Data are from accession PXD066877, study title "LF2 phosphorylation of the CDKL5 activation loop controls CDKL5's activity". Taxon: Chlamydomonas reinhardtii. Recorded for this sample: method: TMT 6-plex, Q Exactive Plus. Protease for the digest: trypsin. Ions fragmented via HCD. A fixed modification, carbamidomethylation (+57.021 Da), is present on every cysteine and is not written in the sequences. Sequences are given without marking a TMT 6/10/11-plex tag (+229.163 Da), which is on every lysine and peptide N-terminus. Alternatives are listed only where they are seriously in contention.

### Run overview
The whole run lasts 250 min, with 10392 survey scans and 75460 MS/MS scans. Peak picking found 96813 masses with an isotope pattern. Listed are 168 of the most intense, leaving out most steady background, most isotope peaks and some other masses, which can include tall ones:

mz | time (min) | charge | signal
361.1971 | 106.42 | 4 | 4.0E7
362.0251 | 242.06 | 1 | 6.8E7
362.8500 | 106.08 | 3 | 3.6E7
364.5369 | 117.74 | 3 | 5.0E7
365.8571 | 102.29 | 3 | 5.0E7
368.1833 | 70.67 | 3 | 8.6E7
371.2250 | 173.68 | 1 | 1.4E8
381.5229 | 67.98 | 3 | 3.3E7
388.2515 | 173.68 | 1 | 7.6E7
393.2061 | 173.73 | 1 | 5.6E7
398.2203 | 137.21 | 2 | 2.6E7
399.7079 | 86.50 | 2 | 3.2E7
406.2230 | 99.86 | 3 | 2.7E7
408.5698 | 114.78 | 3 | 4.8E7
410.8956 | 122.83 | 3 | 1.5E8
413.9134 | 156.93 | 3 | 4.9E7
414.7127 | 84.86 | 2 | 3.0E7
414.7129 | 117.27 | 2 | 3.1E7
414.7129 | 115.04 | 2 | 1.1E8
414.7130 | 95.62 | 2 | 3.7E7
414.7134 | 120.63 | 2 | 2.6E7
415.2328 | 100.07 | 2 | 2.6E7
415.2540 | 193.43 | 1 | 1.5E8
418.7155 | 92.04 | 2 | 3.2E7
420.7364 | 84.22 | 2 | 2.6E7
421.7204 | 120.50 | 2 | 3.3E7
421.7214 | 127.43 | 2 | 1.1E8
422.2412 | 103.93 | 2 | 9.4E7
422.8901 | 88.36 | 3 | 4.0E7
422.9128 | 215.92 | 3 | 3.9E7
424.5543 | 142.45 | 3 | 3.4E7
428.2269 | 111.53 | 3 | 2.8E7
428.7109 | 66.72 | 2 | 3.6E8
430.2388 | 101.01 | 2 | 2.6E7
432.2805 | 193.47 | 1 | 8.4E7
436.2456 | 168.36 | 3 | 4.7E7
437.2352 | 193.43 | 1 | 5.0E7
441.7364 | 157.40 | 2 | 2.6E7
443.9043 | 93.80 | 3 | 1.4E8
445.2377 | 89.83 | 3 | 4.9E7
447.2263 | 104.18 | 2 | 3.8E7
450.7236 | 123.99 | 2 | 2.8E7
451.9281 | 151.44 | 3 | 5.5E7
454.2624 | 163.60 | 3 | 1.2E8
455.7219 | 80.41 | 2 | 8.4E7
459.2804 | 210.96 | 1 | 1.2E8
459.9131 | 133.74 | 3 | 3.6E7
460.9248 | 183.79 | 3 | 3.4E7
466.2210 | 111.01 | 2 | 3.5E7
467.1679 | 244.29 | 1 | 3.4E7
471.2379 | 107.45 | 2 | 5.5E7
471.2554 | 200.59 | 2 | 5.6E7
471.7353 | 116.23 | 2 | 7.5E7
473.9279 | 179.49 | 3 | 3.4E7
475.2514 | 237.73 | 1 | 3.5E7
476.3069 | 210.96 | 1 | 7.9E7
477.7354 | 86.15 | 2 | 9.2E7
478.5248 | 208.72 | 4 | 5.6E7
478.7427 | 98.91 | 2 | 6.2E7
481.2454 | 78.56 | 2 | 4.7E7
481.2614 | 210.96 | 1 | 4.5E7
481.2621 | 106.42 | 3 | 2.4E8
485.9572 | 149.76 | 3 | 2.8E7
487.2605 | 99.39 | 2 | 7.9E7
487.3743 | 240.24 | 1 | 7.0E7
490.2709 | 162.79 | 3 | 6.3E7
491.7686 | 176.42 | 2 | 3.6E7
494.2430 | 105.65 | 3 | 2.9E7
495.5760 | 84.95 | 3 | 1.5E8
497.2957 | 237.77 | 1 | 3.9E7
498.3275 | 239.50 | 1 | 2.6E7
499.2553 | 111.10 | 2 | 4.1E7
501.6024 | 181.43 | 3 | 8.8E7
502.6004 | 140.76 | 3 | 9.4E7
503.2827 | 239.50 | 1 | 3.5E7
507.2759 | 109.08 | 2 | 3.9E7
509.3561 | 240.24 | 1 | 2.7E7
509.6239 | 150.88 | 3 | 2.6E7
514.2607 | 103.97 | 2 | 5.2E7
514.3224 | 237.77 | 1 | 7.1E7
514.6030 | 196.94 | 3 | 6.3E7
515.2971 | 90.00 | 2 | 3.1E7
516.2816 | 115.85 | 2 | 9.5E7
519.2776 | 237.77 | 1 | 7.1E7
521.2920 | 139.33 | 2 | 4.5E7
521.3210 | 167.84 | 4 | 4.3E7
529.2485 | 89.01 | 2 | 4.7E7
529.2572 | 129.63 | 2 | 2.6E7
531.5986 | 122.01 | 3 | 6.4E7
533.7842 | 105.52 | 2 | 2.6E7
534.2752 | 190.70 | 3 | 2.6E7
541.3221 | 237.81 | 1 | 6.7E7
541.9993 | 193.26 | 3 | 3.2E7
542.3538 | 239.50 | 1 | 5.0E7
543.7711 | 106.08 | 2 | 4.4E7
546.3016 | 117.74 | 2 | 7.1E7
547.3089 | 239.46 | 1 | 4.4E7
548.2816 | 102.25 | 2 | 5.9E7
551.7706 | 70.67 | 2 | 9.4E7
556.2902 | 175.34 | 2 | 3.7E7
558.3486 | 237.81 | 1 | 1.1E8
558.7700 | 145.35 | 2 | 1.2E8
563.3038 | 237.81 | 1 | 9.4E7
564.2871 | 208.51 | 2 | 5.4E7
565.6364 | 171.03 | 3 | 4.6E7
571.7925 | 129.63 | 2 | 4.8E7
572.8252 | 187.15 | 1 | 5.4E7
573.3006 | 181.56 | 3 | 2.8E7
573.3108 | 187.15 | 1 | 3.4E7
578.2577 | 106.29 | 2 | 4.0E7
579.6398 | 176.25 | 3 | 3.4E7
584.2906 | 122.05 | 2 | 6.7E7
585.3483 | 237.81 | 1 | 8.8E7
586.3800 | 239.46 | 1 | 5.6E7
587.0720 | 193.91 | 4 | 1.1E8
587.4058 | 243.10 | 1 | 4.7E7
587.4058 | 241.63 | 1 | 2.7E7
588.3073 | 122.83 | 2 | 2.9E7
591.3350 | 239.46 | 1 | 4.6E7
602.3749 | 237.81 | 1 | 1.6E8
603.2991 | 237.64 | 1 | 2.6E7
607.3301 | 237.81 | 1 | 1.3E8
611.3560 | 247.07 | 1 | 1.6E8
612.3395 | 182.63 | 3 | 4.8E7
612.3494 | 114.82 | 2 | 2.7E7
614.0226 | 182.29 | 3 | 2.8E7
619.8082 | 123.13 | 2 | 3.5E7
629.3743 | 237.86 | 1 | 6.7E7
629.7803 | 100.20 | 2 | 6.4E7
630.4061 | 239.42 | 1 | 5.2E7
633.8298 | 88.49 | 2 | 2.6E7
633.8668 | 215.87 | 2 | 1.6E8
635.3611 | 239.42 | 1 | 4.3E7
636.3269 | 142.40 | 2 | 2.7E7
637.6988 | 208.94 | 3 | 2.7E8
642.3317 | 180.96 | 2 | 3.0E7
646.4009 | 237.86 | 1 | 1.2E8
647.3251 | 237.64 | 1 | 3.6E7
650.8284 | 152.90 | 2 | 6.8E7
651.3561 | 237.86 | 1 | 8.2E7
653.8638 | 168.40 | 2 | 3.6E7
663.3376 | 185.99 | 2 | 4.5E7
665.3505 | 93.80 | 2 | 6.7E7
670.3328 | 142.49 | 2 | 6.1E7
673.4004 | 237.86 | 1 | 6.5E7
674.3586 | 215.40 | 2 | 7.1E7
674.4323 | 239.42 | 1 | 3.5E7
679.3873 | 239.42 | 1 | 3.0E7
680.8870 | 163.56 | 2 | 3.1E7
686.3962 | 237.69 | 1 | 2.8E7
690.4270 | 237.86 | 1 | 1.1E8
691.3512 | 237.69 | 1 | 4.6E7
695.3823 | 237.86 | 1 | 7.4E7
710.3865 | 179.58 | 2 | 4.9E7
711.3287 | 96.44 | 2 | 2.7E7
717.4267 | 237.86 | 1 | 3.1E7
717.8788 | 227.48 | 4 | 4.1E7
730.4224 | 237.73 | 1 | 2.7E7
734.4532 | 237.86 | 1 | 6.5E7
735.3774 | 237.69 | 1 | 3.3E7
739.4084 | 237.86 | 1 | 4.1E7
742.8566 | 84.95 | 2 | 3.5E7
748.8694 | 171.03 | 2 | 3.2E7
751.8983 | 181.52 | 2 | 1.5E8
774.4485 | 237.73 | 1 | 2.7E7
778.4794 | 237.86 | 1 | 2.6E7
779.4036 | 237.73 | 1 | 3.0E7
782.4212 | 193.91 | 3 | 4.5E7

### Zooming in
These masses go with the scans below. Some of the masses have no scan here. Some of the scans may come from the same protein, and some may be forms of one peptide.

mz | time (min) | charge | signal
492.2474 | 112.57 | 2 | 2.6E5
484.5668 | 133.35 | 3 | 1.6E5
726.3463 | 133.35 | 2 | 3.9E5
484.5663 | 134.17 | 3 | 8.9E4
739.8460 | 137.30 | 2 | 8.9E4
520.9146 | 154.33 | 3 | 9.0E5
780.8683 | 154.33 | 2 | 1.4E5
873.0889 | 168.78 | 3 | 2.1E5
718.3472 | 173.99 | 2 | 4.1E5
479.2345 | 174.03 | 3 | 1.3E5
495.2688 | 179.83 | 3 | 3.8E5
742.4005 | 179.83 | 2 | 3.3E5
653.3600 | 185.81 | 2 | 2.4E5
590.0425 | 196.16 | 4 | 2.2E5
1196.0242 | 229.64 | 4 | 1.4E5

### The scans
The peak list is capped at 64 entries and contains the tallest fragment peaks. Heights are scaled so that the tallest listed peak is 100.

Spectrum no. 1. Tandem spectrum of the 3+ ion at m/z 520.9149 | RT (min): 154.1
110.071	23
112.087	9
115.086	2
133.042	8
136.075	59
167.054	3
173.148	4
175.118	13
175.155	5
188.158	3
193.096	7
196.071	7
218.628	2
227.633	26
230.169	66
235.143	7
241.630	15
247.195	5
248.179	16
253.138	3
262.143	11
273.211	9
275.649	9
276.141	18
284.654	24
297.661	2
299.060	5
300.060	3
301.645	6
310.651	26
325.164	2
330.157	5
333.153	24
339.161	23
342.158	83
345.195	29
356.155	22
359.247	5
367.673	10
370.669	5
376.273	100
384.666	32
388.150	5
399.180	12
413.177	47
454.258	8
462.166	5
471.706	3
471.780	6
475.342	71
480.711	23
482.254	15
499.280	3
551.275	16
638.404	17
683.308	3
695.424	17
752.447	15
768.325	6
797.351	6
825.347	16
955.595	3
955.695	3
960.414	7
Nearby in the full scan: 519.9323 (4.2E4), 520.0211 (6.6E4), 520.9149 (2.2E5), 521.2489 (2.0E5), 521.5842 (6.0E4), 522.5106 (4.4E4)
Labelled peaks: 110.07 -> imm. H, 133.04 -> imm. C(cam), 136.08 -> imm. Y, 230.17 -> cleaved tag, 241.63 -> b2++, 276.14 -> b3-H3PO4++, 345.20 -> b1, 356.16 -> b4-H3PO4++, 359.25 -> y1-NH3, 376.27 -> y1, 384.67 -> b5-H3PO4++, 413.18 -> b6-H3PO4++, 454.26 -> a2, 462.17 -> b6++, 475.34 -> y2, 482.25 -> b2, 551.28 -> b3-H3PO4, 638.40 -> y3, 695.42 -> y4, 752.45 -> y5, 768.33 -> b5-H3PO4, 825.35 -> b6-H3PO4
Match: DHS(+79.97)CGGYVK
Confidence in the match: 0.99

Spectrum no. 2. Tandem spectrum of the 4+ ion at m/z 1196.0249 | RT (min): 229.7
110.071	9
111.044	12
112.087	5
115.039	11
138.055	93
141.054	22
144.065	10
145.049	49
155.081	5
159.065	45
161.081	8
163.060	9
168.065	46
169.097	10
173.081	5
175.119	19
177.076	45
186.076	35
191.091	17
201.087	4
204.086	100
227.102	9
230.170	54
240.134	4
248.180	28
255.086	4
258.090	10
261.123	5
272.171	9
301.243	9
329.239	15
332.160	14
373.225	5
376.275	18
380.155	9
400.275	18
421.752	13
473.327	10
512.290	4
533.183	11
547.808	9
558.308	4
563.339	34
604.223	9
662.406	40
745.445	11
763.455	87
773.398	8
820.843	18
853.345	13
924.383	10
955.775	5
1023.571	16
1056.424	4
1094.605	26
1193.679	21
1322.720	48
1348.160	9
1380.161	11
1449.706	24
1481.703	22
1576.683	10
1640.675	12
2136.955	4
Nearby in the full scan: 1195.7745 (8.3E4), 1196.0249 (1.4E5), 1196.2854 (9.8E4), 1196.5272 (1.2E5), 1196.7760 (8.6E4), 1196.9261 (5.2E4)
Labelled peaks: 112.09 -> imm. R-NH3, 138.06 -> oxonium HexNAc fragment, 144.07 -> oxonium HexNAc fragment, 168.07 -> oxonium HexNAc-2H2O, 175.12 -> y1, 186.08 -> oxonium HexNAc-H2O, 204.09 -> oxonium HexNAc, 227.10 -> internal EP, 230.17 -> cleaved tag, 258.09 -> internal PC, 261.12 -> internal PY, 301.24 -> a1, 329.24 -> b1, 332.16 -> internal PYA, 400.28 -> b2, 533.18 -> internal PCM(+15.99)Q, 563.34 -> b3, 604.22 -> internal PCM(+15.99)QA, 662.41 -> b4, 745.45 -> b5-H2O, 763.46 -> b5, 1023.57 -> b7, 1094.61 -> b8, 1193.68 -> b9, 1322.72 -> b10, 1380.16 -> Y0++, 1481.70 -> Y1++
Match: VAYVTPYAVEPCM(+15.99)QALAGGSCNR carrying about 2020 Da of N-glycan of unsettled composition, taking the precursor as the M+2 isotope peak
Confidence in the match: 0.90

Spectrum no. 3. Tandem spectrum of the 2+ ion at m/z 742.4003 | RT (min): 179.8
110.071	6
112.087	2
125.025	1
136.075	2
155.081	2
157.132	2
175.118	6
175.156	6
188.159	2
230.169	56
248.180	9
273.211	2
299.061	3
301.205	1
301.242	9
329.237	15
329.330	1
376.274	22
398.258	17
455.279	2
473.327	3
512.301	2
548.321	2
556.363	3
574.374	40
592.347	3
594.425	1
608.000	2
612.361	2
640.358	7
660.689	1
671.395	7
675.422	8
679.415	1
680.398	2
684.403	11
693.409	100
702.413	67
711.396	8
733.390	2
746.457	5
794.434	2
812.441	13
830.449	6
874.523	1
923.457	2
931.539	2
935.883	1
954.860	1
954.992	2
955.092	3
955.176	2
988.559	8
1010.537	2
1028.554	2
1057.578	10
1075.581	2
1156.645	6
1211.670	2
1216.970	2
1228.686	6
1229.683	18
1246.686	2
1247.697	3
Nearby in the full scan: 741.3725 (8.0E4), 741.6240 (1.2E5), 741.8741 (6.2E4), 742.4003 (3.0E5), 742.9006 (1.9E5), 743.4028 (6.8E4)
Labelled peaks: 230.17 -> cleaved tag, 301.24 -> a1, 329.24 -> b1, 376.27 -> y1, 398.26 -> b2-H3PO4, 455.28 -> b3-H3PO4, 512.30 -> b4-H3PO4, 556.36 -> y3-H2O, 574.37 -> y3, 640.36 -> b6-H3PO4, 675.42 -> y4, 693.41 -> parent-H3PO4++, 711.40 -> b7-H3PO4, 733.39 -> parent-H2O++, 746.46 -> y5, 812.44 -> b8-H3PO4, 874.52 -> y7, 931.54 -> y8, 988.56 -> y9, 1010.54 -> b10-H3PO4, 1057.58 -> y10-H3PO4
Match: VS(+79.97)GGGAATPTK
Confidence in the match: 0.99

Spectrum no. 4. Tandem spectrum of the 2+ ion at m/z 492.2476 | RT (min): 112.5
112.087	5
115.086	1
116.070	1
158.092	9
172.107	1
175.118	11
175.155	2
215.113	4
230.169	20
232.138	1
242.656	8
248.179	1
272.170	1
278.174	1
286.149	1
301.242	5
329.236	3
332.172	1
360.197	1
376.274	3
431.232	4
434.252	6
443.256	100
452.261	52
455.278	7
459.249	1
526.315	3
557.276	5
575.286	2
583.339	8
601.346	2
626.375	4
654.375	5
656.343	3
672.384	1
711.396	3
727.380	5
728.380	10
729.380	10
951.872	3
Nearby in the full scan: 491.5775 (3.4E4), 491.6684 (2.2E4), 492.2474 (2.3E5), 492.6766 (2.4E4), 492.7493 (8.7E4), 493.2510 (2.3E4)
Labelled peaks: 112.09 -> imm. R-NH3, 158.09 -> y1-NH3, 175.12 -> y1, 215.11 -> y2-NH3, 230.17 -> cleaved tag, 232.14 -> y2, 286.15 -> y3-NH3, 301.24 -> a1, 329.24 -> b1, 360.20 -> y4, 431.23 -> y5, 443.26 -> parent-H3PO4++, 455.28 -> b3-H3PO4, 526.32 -> b4-H3PO4, 557.28 -> y7-H3PO4, 583.34 -> b5-H3PO4, 654.38 -> b6-H3PO4, 711.40 -> b7-H3PO4
Match: VGS(+79.97)AGAGR
Confidence in the match: 0.98

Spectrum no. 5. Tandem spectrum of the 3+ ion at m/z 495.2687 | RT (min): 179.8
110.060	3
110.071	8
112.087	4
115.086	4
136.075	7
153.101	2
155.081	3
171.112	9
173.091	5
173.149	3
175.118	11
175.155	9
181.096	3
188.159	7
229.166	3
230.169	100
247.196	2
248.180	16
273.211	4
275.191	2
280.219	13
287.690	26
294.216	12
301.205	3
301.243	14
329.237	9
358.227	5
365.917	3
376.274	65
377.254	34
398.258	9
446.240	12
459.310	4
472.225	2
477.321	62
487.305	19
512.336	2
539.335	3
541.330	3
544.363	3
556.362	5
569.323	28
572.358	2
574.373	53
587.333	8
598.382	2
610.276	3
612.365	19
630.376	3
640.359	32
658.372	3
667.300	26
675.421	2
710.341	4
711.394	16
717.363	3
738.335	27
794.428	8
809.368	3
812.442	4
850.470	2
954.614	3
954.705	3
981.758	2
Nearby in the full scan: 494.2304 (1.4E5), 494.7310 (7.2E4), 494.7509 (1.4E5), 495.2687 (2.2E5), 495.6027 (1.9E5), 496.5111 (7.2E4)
The same neutral mass as scan 3, at another charge and at about the same time. Shared peaks include that scan's b1, y1, y3 and y4.
Labelled peaks: 155.08 -> internal AT-H2O, 173.09 -> internal AT, 230.17 -> cleaved tag, 287.69 -> y3++, 301.24 -> a1, 329.24 -> b1, 376.27 -> y1, 398.26 -> b2-H3PO4, 459.31 -> y2-H2O, 477.32 -> y2, 556.36 -> y3-H2O, 569.32 -> b5-H3PO4, 574.37 -> y3, 610.28 -> b4, 640.36 -> b6-H3PO4, 667.30 -> b5, 675.42 -> y4, 710.34 -> a6, 711.39 -> b7-H3PO4, 738.34 -> b6, 809.37 -> b7, 812.44 -> b8-H3PO4
Match: VS(+79.97)GGGAATPTK
Confidence in the match: 0.99

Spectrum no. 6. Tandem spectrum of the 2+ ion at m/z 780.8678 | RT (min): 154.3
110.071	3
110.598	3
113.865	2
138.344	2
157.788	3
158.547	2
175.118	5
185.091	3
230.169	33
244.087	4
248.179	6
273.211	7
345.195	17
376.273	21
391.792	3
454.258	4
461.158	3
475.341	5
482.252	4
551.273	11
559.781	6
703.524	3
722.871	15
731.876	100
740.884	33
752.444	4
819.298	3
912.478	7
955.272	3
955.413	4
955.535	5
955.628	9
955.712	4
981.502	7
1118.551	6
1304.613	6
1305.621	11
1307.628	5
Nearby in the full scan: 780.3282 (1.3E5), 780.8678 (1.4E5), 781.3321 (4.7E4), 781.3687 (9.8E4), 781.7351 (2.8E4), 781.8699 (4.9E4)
Same neutral mass as scan 1, in a different charge state and at about the same time. Shared peaks include that scan's b1, b2, y1, y2 and y5.
Labelled peaks: 110.07 -> imm. H, 230.17 -> cleaved tag, 345.20 -> b1, 376.27 -> y1, 454.26 -> a2, 475.34 -> y2, 482.25 -> b2, 551.27 -> b3-H3PO4, 559.78 -> y8-H3PO4++, 731.88 -> parent-H3PO4++, 752.44 -> y5, 912.48 -> y6, 981.50 -> y7-H3PO4, 1118.55 -> y8-H3PO4
Match: DHS(+79.97)CGGYVK
Confidence in the match: 0.99

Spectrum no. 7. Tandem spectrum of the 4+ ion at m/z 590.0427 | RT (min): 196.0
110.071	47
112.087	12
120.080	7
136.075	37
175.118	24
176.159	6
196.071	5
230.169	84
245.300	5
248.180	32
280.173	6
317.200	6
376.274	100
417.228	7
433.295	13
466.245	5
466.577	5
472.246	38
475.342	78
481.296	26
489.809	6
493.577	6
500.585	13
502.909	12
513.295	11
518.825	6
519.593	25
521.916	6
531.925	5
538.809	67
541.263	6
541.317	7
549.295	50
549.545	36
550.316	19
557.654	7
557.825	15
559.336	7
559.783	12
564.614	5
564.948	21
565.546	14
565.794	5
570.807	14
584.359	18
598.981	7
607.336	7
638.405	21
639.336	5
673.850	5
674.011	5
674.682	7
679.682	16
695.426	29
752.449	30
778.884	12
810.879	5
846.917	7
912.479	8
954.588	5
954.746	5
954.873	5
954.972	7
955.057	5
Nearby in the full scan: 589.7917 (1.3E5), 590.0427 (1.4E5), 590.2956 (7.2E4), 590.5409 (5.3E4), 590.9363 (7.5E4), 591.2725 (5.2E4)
Labelled peaks: 110.07 -> imm. H, 120.08 -> imm. F, 136.08 -> imm. Y, 230.17 -> cleaved tag, 376.27 -> y1, 475.34 -> y2, 513.30 -> b5++, 559.78 -> y8-H3PO4++, 570.81 -> b6++, 638.41 -> y3, 639.34 -> b7++, 673.85 -> b8-H3PO4++, 695.43 -> y4, 752.45 -> y5, 810.88 -> b11-H3PO4++, 912.48 -> y6
Match: GSM(+15.99)FKDHS(+79.97)CGGYVK at M+1
Confidence in the match: 0.99

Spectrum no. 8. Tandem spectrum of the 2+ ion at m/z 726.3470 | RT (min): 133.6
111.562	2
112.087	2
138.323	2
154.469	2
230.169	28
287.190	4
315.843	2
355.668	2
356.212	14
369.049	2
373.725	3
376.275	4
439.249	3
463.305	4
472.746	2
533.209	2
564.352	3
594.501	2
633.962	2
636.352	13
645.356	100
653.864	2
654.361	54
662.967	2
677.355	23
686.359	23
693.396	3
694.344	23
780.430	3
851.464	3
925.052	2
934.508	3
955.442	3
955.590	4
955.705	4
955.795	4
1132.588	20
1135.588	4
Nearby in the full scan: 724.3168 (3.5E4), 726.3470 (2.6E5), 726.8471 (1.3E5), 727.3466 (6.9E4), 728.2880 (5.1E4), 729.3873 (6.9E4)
Labelled peaks: 230.17 -> cleaved tag, 287.19 -> b1, 356.21 -> b2-H3PO4, 376.28 -> y1, 463.31 -> y2, 564.35 -> y3, 677.36 -> parent-H3PO4++, 693.40 -> y4, 694.34 -> parent-CH4SO++, 780.43 -> y5, 851.46 -> y6
Match: GS(+79.97)M(+15.99)ASETSK
Confidence in the match: 0.99

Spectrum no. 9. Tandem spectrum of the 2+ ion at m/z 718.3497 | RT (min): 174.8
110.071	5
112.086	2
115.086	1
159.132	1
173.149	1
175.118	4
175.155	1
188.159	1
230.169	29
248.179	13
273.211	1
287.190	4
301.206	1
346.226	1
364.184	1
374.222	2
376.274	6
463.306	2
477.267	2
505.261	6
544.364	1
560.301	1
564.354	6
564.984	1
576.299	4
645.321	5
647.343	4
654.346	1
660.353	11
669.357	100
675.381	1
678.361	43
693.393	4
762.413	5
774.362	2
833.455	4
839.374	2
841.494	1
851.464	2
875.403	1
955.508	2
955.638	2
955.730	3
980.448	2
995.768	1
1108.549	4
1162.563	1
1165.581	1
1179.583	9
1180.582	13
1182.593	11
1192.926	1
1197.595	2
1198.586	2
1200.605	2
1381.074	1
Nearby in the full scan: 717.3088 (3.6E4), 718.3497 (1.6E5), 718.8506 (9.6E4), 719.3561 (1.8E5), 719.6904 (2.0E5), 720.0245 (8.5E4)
Relative to scan 8, the neutral mass is about 15.99 Da lighter. Recurring here: that scan's b1, y1, y2, y3 and y4.
Labelled peaks: 230.17 -> cleaved tag, 287.19 -> b1, 346.23 -> a2, 374.22 -> b2, 376.27 -> y1, 463.31 -> y2, 477.27 -> a3, 505.26 -> b3, 564.35 -> y3, 576.30 -> b4, 645.32 -> b5-H3PO4, 669.36 -> parent-H3PO4++, 675.38 -> y4-H2O, 693.39 -> y4, 762.41 -> y5-H3PO4, 774.36 -> b6-H3PO4, 833.46 -> y6-H3PO4, 875.40 -> b7-H3PO4
Match: GSMAS(+79.97)ETSK
Confidence in the match: 0.99

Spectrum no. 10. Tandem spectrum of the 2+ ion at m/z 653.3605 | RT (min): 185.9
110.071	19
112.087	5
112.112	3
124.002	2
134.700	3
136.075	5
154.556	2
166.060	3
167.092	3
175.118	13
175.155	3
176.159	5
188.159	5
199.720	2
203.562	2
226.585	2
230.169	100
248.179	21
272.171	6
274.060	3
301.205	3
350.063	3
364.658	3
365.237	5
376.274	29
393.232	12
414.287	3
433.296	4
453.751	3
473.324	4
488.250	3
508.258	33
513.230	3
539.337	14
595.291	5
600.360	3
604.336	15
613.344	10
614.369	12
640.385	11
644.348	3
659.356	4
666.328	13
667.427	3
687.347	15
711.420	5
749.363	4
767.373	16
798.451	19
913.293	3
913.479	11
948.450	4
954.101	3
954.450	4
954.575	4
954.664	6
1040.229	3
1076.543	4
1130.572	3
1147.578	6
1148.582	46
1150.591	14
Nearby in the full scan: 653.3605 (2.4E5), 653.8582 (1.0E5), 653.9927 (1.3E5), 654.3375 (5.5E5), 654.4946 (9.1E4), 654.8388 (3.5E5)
Labelled peaks: 136.08 -> imm. Y, 230.17 -> cleaved tag, 365.24 -> a1, 376.27 -> y1, 393.23 -> b1, 508.26 -> b2, 539.34 -> y2, 595.29 -> b3, 640.39 -> y3, 644.35 -> parent-H2O++, 666.33 -> b4, 711.42 -> y4, 749.36 -> b5-H2O, 767.37 -> b5, 798.45 -> y5, 913.48 -> y6
Match: YDSATYK
Confidence in the match: 0.99

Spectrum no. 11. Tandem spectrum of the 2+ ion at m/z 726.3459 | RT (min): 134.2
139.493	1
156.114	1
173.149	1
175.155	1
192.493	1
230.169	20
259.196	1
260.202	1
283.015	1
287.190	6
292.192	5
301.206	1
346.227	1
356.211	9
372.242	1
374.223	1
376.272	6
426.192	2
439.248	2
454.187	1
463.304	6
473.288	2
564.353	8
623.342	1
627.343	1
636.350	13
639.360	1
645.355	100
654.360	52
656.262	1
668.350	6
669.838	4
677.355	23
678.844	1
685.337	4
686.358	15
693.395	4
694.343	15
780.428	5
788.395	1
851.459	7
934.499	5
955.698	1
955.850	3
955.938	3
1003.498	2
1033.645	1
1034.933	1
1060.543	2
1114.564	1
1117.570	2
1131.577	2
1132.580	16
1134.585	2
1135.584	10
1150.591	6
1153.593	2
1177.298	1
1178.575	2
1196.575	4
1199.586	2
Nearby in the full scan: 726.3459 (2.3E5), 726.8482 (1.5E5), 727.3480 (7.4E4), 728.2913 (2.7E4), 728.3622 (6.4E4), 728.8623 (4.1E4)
The same precursor as scan 8. The peaks in common include that scan's b1, y1, y2, y3, y4, y5 and y6.
Labelled peaks: 230.17 -> cleaved tag, 259.20 -> a1, 287.19 -> b1, 356.21 -> b2-H3PO4, 376.27 -> y1, 426.19 -> a2, 454.19 -> b2, 463.30 -> y2, 564.35 -> y3, 677.36 -> parent-H3PO4++, 693.40 -> y4, 694.34 -> parent-CH4SO++, 780.43 -> y5, 851.46 -> y6, 934.50 -> y7-CH4SO
Match: GS(+79.97)M(+15.99)ASETSK
Confidence in the match: 0.99

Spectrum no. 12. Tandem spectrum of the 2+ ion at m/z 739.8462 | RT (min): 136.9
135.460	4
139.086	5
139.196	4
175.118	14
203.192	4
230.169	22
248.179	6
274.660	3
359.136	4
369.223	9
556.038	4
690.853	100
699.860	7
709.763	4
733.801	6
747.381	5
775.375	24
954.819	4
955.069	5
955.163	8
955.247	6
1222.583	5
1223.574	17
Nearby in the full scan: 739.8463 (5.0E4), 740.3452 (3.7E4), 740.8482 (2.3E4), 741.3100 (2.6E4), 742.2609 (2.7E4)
Labelled peaks: -
Match: not identified

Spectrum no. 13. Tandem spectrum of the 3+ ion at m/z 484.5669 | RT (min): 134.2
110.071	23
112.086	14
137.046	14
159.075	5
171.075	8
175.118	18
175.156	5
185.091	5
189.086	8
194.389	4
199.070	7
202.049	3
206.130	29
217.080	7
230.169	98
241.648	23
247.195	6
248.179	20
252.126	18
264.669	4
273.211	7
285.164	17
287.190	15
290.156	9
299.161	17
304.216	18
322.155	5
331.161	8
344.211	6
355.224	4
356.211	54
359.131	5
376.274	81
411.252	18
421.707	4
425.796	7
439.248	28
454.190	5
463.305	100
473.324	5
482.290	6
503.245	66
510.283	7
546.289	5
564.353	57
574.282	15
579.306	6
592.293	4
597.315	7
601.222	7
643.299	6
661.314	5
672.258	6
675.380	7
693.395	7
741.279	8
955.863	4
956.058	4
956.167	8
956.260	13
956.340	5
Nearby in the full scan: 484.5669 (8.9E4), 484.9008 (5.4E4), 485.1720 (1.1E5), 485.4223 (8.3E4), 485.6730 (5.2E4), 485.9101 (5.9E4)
The same neutral mass as scan 8, at another charge. The peaks in common include that scan's b1, y1, y2, y3 and y4.
Labelled peaks: 159.08 -> internal AS, 171.08 -> internal TS-H2O, 189.09 -> internal TS, 199.07 -> internal SE-H2O, 217.08 -> internal SE, 230.17 -> cleaved tag, 287.19 -> b1, 356.21 -> b2-H3PO4, 376.27 -> y1, 454.19 -> b2, 463.31 -> y2, 503.25 -> b3-H3PO4, 564.35 -> y3, 574.28 -> b4-H3PO4, 601.22 -> b3, 661.31 -> b5-H3PO4, 672.26 -> b4, 675.38 -> y4-H2O, 693.40 -> y4, 741.28 -> b5-H2O
Match: GS(+79.97)M(+15.99)ASETSK
Confidence in the match: 0.99

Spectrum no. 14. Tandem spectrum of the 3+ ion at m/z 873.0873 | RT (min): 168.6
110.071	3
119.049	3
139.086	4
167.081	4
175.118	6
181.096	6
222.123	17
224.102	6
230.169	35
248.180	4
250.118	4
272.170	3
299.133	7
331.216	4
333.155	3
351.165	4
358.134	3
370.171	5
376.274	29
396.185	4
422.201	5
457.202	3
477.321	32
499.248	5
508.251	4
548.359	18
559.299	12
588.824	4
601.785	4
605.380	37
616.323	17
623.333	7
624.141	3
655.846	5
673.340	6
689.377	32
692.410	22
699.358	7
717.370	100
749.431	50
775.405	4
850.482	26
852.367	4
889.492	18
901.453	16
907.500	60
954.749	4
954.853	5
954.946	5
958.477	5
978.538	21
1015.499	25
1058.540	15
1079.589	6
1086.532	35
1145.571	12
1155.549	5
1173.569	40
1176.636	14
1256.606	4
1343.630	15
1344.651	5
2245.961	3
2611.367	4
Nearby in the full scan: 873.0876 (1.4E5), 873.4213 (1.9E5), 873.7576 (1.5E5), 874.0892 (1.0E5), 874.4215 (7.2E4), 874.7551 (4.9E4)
Labelled peaks: 230.17 -> cleaved tag, 299.13 -> internal PSGG, 331.22 -> b1, 370.17 -> internal PSGGA, 376.27 -> y1, 457.20 -> internal PSGGAS, 477.32 -> y2, 548.36 -> y3, 559.30 -> b5, 588.82 -> y11++, 605.38 -> y4, 616.32 -> b6, 623.33 -> y12-H3PO4++, 689.38 -> a7, 692.41 -> y5, 699.36 -> b7-H2O, 717.37 -> b7, 749.43 -> y6, 850.48 -> y7, 889.49 -> y8-H2O, 901.45 -> b9, 907.50 -> y8, 958.48 -> b10, 978.54 -> y9, 1015.50 -> b11, 1058.54 -> a12, 1079.59 -> y10, 1086.53 -> b12, 1145.57 -> a13, 1155.55 -> b13-H2O, 1173.57 -> b13, 1176.64 -> y11, 1256.61 -> b14-H2O, 1343.63 -> y12
Match: TGGGGGTPSGGASTS(+79.97)PTAGTGSGATK
Confidence in the match: 0.65
Other contenders: TGGGGGTPSGGAS(+79.97)TSPTAGTGSGATK (0.20); TGGGGGTPSGGAST(+79.97)SPTAGTGSGATK (0.10)
Positional isomers that this scan does not fully resolve.

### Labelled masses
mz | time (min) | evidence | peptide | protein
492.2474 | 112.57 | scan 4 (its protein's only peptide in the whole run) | VGS(+79.97)AGAGR | Uncharacterized protein (A0A2K3E6T8) (rests on one peptide)
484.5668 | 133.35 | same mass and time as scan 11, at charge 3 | GS(+79.97)M(+15.99)ASETSK | Fungal lipase-type domain-containing protein (A0A2K3DE56)
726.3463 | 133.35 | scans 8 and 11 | GS(+79.97)M(+15.99)ASETSK | Fungal lipase-type domain-containing protein (A0A2K3DE56)
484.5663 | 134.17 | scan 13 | GS(+79.97)M(+15.99)ASETSK | Fungal lipase-type domain-containing protein (A0A2K3DE56)
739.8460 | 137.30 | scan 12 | unknown | -
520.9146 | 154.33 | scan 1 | DHS(+79.97)CGGYVK | Fungal lipase-type domain-containing protein (A0A2K3DE56)
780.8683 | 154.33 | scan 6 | DHS(+79.97)CGGYVK | Fungal lipase-type domain-containing protein (A0A2K3DE56)
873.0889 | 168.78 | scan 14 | TGGGGGTPSGGASTS(+79.97)PTAGTGSGATK (site uncertain) | Uncharacterized protein (A0A2K3DE24)
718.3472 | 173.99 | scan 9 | GSMAS(+79.97)ETSK | Fungal lipase-type domain-containing protein (A0A2K3DE56)
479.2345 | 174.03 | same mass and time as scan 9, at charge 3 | GSMAS(+79.97)ETSK | Fungal lipase-type domain-containing protein (A0A2K3DE56)
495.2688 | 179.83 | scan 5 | VS(+79.97)GGGAATPTK | Uncharacterized protein (A0A2K3DE24)
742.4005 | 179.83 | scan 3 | VS(+79.97)GGGAATPTK | Uncharacterized protein (A0A2K3DE24)
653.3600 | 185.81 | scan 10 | YDSATYK | Flagellar associated protein (A0A2K3E0J7)
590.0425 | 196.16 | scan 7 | GSM(+15.99)FKDHS(+79.97)CGGYVK at M+1 | Fungal lipase-type domain-containing protein (A0A2K3DE56)
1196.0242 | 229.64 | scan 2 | VAYVTPYAVEPCM(+15.99)QALAGGSCNR with an N-glycan of about 2020 Da, composition not settled, taking the precursor as the M+2 isotope peak | Flagellar associated protein (A0A2K3E0J7)

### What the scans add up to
- Scans 1, 6, 7, 8, 9, 11 and 13: 3 peptides of Fungal lipase-type domain-containing protein (CHLRE_09g390615v5, A0A2K3DE56). These scans cover residues 444-452 and 457-470 of its 483 residues.
- Scans 2 and 10: 2 peptides of Flagellar associated protein (CHLRE_02g081050v5, A0A2K3E0J7). These scans cover residues 142-164 and 262-268 of its 529 residues.
- Scans 3, 5 and 14: 2 peptides of Uncharacterized protein (CHLRE_09g389726v5, A0A2K3DE24). These scans cover residues 1904-1914 and 2024-2049 of its 2939 residues.